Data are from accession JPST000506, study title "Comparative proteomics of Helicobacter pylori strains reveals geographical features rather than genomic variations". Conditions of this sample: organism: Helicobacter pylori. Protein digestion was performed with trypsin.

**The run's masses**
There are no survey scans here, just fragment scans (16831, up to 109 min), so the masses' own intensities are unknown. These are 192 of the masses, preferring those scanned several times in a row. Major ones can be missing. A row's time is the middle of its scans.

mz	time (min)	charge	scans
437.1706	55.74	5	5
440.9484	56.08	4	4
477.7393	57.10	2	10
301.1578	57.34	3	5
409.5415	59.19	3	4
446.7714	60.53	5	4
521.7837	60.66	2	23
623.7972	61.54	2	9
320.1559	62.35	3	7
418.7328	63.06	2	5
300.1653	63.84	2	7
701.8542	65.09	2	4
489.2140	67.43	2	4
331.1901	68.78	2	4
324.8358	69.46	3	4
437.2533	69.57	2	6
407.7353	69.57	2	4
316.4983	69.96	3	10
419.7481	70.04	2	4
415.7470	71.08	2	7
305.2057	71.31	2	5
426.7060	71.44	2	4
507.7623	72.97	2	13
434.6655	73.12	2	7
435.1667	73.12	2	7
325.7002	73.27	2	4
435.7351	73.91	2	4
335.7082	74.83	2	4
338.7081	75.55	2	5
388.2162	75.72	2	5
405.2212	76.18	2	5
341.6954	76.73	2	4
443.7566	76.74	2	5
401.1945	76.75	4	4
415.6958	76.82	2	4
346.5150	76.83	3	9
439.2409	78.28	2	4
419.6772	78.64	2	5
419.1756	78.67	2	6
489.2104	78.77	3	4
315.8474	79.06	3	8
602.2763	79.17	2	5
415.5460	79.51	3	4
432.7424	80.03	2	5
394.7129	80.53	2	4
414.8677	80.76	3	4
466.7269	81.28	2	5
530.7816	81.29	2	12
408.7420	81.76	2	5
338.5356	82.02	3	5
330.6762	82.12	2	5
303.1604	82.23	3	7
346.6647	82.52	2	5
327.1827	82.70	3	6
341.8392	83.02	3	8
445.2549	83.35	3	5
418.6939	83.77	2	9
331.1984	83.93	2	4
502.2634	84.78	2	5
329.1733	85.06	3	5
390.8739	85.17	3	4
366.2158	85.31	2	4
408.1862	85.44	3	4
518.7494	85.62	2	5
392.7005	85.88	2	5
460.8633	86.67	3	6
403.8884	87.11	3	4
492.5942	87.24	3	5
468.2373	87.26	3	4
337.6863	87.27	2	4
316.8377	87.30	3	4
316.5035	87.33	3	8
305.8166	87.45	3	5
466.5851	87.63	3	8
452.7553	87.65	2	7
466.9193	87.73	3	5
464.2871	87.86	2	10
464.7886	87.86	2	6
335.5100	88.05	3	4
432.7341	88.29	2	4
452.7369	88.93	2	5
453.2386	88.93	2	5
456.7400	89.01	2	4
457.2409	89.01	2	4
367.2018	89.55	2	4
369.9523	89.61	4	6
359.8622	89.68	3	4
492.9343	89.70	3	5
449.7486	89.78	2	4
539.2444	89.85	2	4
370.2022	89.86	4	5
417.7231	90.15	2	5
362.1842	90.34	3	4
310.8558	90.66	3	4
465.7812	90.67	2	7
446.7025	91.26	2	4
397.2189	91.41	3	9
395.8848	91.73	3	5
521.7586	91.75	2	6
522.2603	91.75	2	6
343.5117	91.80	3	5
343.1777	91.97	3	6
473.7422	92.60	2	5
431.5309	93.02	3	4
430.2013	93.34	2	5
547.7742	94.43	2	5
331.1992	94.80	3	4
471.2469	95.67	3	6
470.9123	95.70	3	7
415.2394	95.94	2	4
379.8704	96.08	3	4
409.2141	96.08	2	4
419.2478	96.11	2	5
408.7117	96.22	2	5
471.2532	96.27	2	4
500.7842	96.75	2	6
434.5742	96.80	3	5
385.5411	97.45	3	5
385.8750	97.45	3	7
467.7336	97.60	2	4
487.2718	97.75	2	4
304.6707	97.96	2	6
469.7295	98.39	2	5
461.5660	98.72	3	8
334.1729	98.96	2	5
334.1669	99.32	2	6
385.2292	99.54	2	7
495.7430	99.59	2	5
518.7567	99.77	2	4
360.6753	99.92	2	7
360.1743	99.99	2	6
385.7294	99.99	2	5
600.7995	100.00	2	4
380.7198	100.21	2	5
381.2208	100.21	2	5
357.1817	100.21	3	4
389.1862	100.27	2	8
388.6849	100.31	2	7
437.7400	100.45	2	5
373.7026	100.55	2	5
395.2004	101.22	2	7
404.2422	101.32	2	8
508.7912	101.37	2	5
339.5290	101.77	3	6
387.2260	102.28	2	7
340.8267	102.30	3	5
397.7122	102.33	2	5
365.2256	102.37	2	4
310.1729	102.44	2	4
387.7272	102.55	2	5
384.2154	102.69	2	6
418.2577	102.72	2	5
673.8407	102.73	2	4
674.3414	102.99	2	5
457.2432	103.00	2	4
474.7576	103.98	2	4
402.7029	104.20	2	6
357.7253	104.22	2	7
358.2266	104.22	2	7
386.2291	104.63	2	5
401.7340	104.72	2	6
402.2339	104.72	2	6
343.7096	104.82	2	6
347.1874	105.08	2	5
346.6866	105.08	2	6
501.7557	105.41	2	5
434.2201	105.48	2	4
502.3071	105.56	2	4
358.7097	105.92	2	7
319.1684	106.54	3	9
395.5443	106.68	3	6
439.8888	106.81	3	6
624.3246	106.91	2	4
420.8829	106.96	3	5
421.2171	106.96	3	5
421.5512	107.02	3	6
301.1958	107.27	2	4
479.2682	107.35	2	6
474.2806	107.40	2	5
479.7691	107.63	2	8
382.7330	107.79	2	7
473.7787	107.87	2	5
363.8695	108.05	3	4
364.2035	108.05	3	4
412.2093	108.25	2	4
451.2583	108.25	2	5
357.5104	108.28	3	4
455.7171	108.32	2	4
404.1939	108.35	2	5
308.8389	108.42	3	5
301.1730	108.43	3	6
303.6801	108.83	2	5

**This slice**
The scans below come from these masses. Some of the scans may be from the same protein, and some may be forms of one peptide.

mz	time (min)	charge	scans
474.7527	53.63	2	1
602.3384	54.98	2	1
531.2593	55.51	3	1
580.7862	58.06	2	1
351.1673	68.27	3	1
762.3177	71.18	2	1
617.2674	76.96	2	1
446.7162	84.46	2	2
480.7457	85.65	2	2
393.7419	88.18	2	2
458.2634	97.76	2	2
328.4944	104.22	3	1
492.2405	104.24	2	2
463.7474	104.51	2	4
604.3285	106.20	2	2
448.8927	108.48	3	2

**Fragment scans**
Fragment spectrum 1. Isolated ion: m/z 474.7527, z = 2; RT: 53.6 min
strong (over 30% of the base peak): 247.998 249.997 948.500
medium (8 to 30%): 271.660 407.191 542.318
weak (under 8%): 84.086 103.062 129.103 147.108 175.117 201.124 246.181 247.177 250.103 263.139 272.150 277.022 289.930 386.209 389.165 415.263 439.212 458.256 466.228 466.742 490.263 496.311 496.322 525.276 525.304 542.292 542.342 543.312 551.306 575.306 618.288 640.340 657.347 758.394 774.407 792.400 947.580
Proposed sequence: KYDPNRR
Estimated confidence: 0.90
Next best: none found
Fragment ions: parent (948.500) | b3 (407.191) | y4++ (271.660) | y4 (542.318) | y1 (175.117) | b5 (618.288) | y5 (657.347)

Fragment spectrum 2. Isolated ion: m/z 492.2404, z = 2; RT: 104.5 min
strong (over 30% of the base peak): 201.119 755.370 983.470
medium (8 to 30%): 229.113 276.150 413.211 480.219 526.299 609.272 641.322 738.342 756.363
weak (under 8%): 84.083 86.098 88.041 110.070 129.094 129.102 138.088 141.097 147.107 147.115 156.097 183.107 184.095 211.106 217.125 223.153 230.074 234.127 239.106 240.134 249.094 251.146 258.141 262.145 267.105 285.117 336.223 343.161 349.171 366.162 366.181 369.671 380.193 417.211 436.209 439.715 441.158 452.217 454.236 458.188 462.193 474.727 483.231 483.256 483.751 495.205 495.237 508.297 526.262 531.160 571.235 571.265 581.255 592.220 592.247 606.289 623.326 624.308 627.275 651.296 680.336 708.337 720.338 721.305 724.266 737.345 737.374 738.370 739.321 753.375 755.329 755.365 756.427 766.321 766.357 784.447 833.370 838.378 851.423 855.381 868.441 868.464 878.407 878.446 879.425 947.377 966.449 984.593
Proposed sequence: DLNDLHEK
Estimated confidence: 0.99
Next best: none found
Fragment ions: y6 (755.370) | y5 (641.322) | y3 (413.211) | y4 (526.299) | y6-NH3 (738.342) | y2 (276.150) | NDLH internal (480.219) | y2-H2O (258.141) | y7 (868.441) | b3 (343.161) | imm H (110.070) | b5 (571.265) | imm L/I (86.098) | LHE internal (380.193) | b4 (458.188) | b6 (708.337) | a1 (88.041) | a6 (680.336) | y7-NH3 (851.423) | y5-NH3 (624.308) | y1-H2O (129.102) | parent-H2O++ (483.231) | y4-H2O (508.297) | y5-H2O (623.326) | y6-NH3++ (369.671) | y1 (147.115) | y6-H2O (737.345) | b2-H2O (211.106) | b4-NH3 (441.158)

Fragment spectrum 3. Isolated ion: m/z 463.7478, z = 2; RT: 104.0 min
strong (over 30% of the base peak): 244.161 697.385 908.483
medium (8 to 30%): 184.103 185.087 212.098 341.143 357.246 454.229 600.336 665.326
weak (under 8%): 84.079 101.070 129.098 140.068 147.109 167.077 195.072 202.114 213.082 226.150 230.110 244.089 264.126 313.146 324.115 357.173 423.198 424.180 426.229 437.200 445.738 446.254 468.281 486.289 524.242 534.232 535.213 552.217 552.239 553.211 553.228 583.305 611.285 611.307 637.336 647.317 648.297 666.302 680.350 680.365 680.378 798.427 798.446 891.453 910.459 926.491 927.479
Proposed sequence: QTPNELPK
Estimated confidence: 0.99
Next best: none found
Fragment ions: y6 (697.385) | y2 (244.161) | PNE internal (341.143) | b2-H2O (212.098) | PNEL internal (454.229) | b6-H2O (665.326) | y3 (357.246) | y5 (600.336) | b2 (230.110) | b5-H2O (552.239) | parent (926.491) | a2 (202.114) | b2-NH3 (213.082) | b5-NH3 (553.228) | y4 (486.289) | y6-NH3 (680.365) | y1 (147.109) | NEL internal (357.173) | b4-NH3 (424.180) | b6-NH3 (666.302) | NE internal (244.089) | b4-H2O (423.198) | y4-H2O (468.281) | y5-NH3 (583.305) | TPN internal (313.146) | a1 (101.070) | y7 (798.427) | imm K-NH3 (84.079)

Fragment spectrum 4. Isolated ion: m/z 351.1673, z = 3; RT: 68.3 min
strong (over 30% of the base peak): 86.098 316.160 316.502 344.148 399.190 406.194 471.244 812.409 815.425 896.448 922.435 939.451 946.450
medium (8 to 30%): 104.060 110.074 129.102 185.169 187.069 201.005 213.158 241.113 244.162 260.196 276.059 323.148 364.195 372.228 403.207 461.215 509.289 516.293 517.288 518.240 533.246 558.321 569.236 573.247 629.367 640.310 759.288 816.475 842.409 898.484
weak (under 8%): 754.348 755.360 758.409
Proposed sequence: no confident match

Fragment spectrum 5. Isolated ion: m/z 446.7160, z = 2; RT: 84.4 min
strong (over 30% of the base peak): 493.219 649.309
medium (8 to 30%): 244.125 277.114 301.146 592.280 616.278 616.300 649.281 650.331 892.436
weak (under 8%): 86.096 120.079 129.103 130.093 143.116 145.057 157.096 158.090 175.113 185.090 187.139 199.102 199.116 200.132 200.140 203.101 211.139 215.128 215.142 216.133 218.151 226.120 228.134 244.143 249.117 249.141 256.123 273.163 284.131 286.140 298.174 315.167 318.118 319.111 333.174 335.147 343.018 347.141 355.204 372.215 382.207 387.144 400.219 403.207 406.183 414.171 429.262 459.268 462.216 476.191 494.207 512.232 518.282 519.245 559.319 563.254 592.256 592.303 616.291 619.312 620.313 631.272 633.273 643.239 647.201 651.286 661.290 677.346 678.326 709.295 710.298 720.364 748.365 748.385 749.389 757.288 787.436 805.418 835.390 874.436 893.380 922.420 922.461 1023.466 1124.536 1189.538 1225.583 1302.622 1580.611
Proposed sequence: SGVGVSAC[+57.0215]R
Estimated confidence: 0.99
Next best: none found
Fragment ions: y6 (649.309) | y4 (493.219) | y5 (592.280) | b3 (244.125) | b4 (301.146) | b5 (400.219) | a3 (216.133) | y3 (406.183) | y7 (748.385) | y1-NH3 (158.090) | GV-CO internal (129.103) | GV internal (157.096) | y8++ (403.207) | y2-NH3 (318.118) | GVSA internal (315.167) | b5-H2O (382.207) | y4-NH3 (476.191) | y2 (335.147) | b3-H2O (226.120)

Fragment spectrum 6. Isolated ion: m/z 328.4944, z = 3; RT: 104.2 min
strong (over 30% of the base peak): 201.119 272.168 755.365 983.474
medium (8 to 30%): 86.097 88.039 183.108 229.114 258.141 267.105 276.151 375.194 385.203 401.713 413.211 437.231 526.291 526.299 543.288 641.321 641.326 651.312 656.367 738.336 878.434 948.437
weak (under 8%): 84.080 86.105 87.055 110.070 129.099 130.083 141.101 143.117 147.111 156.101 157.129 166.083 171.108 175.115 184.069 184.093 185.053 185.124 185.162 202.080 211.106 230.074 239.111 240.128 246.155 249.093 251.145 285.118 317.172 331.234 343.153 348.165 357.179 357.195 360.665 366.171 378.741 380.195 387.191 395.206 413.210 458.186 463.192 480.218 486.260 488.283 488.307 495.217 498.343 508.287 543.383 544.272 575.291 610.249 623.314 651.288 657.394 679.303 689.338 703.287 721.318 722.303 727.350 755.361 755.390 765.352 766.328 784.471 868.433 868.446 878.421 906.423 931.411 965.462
Same neutral mass as scan 2, at another charge and at about the same time. The peaks in common include that scan's b4, y1, y2, y3, y4, y5, y6 and y7.
Proposed sequence: DLNDLHEK
Estimated confidence: 0.99
Next best: none found
Fragment ions: a2 (201.119) | y6 (755.365) | parent (983.474) | y6-NH3 (738.336) | y5 (641.326) | y4 (526.299) | imm L/I (86.097) | y3 (413.211) | b2 (229.114) | y2-H2O (258.141) | a1 (88.039) | y2 (276.151) | y7 (868.446) | imm H (110.070) | imm K-NH3 (84.080) | y5-H2O (623.314) | NDLH internal (480.218) | y1 (147.111) | b2-H2O (211.106) | b3 (343.153) | DLHE internal (495.217) | imm N (87.055) | b4 (458.186) | y3-H2O (395.206) | y4-H2O (508.287)

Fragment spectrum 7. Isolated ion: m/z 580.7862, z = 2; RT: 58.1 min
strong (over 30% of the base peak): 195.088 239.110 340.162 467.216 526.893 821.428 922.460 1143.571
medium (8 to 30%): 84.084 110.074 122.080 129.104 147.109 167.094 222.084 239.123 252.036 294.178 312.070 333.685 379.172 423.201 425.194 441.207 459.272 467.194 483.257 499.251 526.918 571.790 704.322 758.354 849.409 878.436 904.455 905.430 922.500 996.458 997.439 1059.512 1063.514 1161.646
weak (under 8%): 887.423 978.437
Proposed sequence: THTTHTSTFK
Estimated confidence: 0.99
Next best: none found
Fragment ions: y8 (922.460) | b2 (239.110) | y7 (821.428) | b3 (340.162) | y2 (294.178) | parent-H2O++ (571.790) | b4 (441.207) | y8-H2O (904.455) | imm H (110.074) | b4-H2O (423.201) | y9 (1059.512) | b8-H2O++ (425.194) | b9-H2O (996.458) | y8-NH3 (905.430)

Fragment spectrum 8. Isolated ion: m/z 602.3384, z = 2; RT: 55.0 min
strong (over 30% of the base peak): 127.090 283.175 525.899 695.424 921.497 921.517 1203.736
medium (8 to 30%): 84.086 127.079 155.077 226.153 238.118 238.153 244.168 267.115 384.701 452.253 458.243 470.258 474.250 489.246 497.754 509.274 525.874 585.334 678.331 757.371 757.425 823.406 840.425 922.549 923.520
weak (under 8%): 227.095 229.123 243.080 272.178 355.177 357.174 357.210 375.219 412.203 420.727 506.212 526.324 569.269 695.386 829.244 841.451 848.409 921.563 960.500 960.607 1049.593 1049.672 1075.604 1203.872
Proposed sequence: [+57.0215]-PKPEPKPEPK
Estimated confidence: 0.65
Next best: PK[+57.0215]PEPKPEPK (prob. 0.05)
Fragment ions for the leading candidate: y8 (921.497) | b2 (283.175) | y2 (244.168) | y4 (470.258) | y2-H2O (226.153) | b4 (509.274) | y4-H2O (452.253) | y9 (1049.593) | b8 (960.500)

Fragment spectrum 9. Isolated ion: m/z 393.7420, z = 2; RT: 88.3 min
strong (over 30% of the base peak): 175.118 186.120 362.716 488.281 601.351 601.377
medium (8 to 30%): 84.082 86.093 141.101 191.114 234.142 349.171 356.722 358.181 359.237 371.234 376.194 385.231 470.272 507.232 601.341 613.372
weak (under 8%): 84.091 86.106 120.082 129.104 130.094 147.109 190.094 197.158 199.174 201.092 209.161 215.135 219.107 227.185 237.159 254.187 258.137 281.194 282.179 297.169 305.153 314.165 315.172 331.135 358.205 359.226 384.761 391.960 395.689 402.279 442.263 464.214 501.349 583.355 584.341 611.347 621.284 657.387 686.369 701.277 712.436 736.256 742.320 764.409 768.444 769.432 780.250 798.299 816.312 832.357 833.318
Proposed sequence: no confident match

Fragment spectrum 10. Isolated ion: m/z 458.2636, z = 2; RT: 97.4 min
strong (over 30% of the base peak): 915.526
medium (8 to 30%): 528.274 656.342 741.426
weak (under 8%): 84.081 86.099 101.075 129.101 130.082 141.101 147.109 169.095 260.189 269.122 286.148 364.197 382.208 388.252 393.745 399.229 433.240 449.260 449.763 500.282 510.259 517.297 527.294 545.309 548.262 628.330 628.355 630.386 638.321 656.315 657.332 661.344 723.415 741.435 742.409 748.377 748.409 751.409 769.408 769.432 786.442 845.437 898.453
Proposed sequence: ERLEQLK
Estimated confidence: 0.70
Next best: ERIEQLK (prob. 0.30)
Fragment ions for the leading candidate: parent (915.526) | b5 (656.342) | a6 (741.426) | b4 (528.274) | b6 (769.432) | y1-H2O (129.101) | b4-H2O (510.259) | parent-H2O++ isotope (449.763) | imm K-NH3 (84.081) | parent-H2O++ (449.260) | a4 (500.282) | b2-NH3 (269.122) | b6-H2O (751.409) | RLEQ internal (527.294) | b5-H2O (638.321) | b2 (286.148) | y6++ (393.745) | y5 (630.386) | y4 (517.297) | imm L/I (86.099) | b3 (399.229) | y3 (388.252) | b3-NH3 (382.208)

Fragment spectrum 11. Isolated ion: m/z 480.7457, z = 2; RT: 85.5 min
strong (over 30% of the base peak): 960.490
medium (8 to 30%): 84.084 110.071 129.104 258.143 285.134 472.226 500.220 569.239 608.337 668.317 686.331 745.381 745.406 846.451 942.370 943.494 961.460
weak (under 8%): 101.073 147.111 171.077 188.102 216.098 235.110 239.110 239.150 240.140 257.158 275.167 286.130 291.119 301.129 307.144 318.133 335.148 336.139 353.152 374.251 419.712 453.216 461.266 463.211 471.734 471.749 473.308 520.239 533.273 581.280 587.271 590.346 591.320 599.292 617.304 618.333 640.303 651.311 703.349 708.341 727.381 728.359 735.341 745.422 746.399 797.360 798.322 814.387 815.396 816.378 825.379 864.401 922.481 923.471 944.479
Proposed sequence: NTHFSVQK
Estimated confidence: 0.99
Next best: none found
Fragment ions: parent (960.490) | y6 (745.406) | b6-H2O (668.317) | parent-NH3++ (472.226) | b6 (686.331) | y5 (608.337) | y7 (846.451) | b4 (500.220) | b5-H2O (569.239) | imm H (110.071) | y2-NH3 (258.143) | y4 (461.266) | b3 (353.152) | a2 (188.102) | y2-H2O (257.158) | y2 (275.167) | parent-H2O++ (471.749) | b3-H2O (335.148) | y6-H2O (727.381) | b7-NH3 (797.360) | y1 (147.111) | b7 (814.387) | b2 (216.098) | y5-NH3 (591.320) | y6-NH3 (728.359)

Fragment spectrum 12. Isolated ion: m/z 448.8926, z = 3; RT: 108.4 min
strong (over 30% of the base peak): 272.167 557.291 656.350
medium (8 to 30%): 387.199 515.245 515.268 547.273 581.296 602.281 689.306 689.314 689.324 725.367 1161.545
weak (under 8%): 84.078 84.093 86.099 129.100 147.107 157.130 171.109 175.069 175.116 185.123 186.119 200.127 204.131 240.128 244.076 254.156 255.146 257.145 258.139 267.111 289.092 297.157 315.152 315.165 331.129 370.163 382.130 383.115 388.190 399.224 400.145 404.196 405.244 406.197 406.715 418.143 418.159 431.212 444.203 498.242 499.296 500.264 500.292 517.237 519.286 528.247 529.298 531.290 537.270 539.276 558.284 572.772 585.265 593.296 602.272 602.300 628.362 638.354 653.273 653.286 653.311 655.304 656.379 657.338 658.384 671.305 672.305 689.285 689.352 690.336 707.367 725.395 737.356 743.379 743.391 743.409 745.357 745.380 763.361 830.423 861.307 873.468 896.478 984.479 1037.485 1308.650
Proposed sequence: KEELGVSSQDPR
Estimated confidence: 0.99
Next best: none found
Fragment ions: y2 (272.167) | b5 (557.291) | b6 (656.350) | y6 (689.324) | y5 (602.281) | y3 (387.199) | b4 (500.264) | b5-H2O (539.276) | b6-H2O (638.354) | a6 (628.362) | b7 (743.391) | y1 (175.116) | SSQD internal (418.159) | imm L/I (86.099) | b10-H2O++ (528.247) | a5 (529.298) | y11+++ (406.197) | y2-NH3 (255.146) | y6-NH3 (672.305) | y5-NH3 (585.265) | b8 (830.423) | b8-H2O++ (406.715) | b10++ (537.270) | y6-H2O (671.305) | b7-H2O (725.395) | b3-NH3 (370.163) | ELGV internal (399.224)

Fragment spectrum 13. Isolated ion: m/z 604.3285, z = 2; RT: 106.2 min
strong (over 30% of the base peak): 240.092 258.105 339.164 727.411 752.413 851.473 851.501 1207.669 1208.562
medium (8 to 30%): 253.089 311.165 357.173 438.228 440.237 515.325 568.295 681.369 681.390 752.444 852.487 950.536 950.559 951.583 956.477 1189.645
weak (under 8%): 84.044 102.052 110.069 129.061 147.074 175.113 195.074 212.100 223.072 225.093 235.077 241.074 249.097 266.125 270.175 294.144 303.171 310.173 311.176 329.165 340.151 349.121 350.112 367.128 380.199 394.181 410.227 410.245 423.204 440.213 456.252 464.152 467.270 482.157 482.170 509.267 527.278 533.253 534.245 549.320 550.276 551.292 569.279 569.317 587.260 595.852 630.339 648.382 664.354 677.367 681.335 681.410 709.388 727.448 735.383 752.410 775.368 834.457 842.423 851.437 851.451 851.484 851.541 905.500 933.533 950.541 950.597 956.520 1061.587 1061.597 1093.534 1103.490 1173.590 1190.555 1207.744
Proposed sequence: EQVVALQHQR
Estimated confidence: 0.99
Next best: none found
Fragment ions: y6 (752.413) | b3-H2O (339.164) | b2 (258.105) | y8 (950.559) | y4 (568.295) | y3 (440.237) | b3 (357.173) | y5 (681.369) | b4-H2O (438.228) | b5-H2O (509.267) | y6-NH3 (735.383) | imm H (110.069) | y5-NH3 (664.354) | y7 (851.484) | b5 (527.278) | y7-NH3 (834.457) | y8-NH3 (933.533) | imm E-H2O (84.044) | y3-NH3 (423.204) | b3-NH3 (340.151) | b8 (905.500) | b4 (456.252) | QHQ internal (394.181) | y8-NH3++ (467.270) | y9-NH3 (1061.587)

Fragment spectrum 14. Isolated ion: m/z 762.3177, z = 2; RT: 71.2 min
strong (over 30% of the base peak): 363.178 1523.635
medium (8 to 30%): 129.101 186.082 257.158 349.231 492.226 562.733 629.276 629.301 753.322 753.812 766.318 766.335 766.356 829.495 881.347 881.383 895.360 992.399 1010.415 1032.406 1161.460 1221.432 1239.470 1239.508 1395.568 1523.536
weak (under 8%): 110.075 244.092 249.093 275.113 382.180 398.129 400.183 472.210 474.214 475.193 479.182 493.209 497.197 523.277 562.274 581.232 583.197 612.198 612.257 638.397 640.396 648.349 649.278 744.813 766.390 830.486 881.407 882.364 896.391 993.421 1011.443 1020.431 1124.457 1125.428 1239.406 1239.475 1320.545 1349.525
Proposed sequence: AGGVDNEDHHEGMR
Estimated confidence: 0.99
Next best: none found
Fragment ions: parent (1523.635) | y3 (363.178) | y6 (766.335) | parent-NH3++ (753.812) | y5 (629.276) | parent-H2O++ (753.322) | b10 (1032.406) | y8 (1010.415) | y12 (1395.568) | y9++ (562.733) | y7 (881.383) | b9 (895.360) | y8-H2O (992.399) | y4 (492.226) | b11 (1161.460) | y4-NH3 (475.193) | b6-NH3 (497.197) | y11-H2O (1320.545) | y10 (1239.475) | y9 (1124.457) | b5 (400.183) | b11++ (581.232) | y5-NH3 (612.257) | y4-H2O (474.214) | b13 (1349.525)

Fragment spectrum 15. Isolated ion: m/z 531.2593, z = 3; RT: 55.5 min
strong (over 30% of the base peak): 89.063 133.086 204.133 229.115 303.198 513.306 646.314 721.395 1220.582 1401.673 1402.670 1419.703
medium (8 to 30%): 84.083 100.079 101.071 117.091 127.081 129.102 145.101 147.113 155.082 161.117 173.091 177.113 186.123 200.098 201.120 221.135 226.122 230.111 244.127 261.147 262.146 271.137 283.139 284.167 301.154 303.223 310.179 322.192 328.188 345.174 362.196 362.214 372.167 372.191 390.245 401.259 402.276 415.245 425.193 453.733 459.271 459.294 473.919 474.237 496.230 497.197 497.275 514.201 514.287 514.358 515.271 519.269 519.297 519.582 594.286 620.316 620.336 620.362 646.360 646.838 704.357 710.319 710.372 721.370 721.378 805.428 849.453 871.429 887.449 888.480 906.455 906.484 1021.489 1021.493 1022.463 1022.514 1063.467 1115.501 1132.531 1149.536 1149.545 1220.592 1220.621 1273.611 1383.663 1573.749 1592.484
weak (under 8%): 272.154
Proposed sequence: ATQAAQDGQTTESRK
Estimated confidence: 0.99
Next best: none found
Fragment ions: y12++ (646.314) | y13 (1419.703) | y13-NH3 (1402.670) | y11 (1220.582) | y13-H2O (1401.673) | y5 (620.336) | y10 (1149.545) | y10-NH3 (1132.531) | y9 (1021.489) | y1-H2O (129.102) | y8 (906.455) | b3-H2O (283.139) | y3 (390.245) | b2 (173.091) | y12-H2O (1273.611) | imm Q (101.071) | QAA internal (271.137) | b4 (372.191) | y1 (147.113) | y7 (849.453) | y4 (519.297) | b3 (301.154) | y6 (721.378) | y6-NH3 (704.357) | b2-H2O (155.082) | y8++ (453.733)

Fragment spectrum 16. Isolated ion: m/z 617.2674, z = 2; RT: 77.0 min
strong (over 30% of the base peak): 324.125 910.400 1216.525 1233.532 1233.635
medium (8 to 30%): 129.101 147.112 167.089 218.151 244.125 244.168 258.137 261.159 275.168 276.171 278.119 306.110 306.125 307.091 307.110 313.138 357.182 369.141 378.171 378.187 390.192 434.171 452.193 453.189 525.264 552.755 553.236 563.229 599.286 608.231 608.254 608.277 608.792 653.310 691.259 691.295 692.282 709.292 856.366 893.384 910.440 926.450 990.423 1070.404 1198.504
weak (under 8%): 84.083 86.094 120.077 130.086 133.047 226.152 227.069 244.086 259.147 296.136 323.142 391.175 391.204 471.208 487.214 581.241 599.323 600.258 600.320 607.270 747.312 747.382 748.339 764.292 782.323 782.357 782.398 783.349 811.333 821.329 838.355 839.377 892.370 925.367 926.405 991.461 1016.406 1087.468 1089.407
Proposed sequence: EH[+57.0215]QEQFC[+57.0215]AK
Estimated confidence: 0.65
Next best: [+57.0215]-EHQEQFC[+57.0215]AK (prob. 0.05)
Fragment ions for the leading candidate: b2 (324.125) | y7 (910.400) | b5 (709.292) | b4-H2O (563.229) | b2-H2O (306.125) | y7-NH3 (893.384) | y3 (378.187) | y1 (147.112) | b3 (452.193) | parent-H2O++ (608.254) | y2 (218.151) | b5-H2O (691.295) | b5-NH3 (692.282) | y8++ (552.755) | b6 (856.366) | b3-H2O (434.171) | y5 (653.310) | b8-NH3 (1070.404) | b6-H2O (838.355) | a2 (296.136) | b4 (581.241) | y8-NH3 (1087.468) | y6 (782.357) | y1-NH3 (130.086) | b7 (1016.406)

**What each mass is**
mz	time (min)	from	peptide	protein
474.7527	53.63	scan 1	KYDPNRR	frxA
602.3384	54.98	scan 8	[+57.0215]-PKPEPKPEPK (uncertain)	Energy transducer TonB (A0A1Q9J920), if the peptide is right
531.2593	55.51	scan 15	ATQAAQDGQTTESRK	flaA
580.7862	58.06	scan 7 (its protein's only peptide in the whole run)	THTTHTSTFK	Probable L-asparaginase (A0A7K1P0Q2) (rests on one peptide)
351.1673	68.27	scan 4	unknown	-
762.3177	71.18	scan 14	AGGVDNEDHHEGMR	RelA/SpoT family protein (A0A438ZMA0)
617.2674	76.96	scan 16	EH[+57.0215]QEQFC[+57.0215]AK (uncertain)	Alcohol dehydrogenase (A0A1Q9J8M6), if the peptide is right
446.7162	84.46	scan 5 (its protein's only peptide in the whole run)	SGVGVSAC[+57.0215]R	DUF374 domain-containing protein (A0A7K1NYG4) (rests on one peptide)
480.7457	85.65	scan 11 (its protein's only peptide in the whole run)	NTHFSVQK	RNA pseudouridylate synthase (A0A438PS74) (rests on one peptide)
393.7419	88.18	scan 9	unknown	-
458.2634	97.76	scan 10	ERLEQLK (I or L uncertain)	Flagellar motor switch protein FliN (A0AAX0RJ65)
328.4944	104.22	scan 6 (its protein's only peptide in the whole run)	DLNDLHEK	Uncharacterized protein (A0AAE7P7T9) (rests on one peptide)
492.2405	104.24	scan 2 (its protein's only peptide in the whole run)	DLNDLHEK	Uncharacterized protein (A0AAE7P7T9) (rests on one peptide)
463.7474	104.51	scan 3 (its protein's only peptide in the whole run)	QTPNELPK	secG (rests on one peptide)
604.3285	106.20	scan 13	EQVVALQHQR	frxA
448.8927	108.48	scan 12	KEELGVSSQDPR	RelA/SpoT family protein (A0A438ZMA0)

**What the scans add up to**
- Scans 1 and 13: 2 peptides of NADPH flavin oxidoreductase (frxA, V5SJG5). These scans cover residues 4-13 and 18-24 of its 217 residues.
- Scans 12 and 14: 2 peptides of RelA/SpoT family protein (EC574_01885, A0A438ZMA0). These scans cover residues 127-138 and 373-386 of its 775 residues.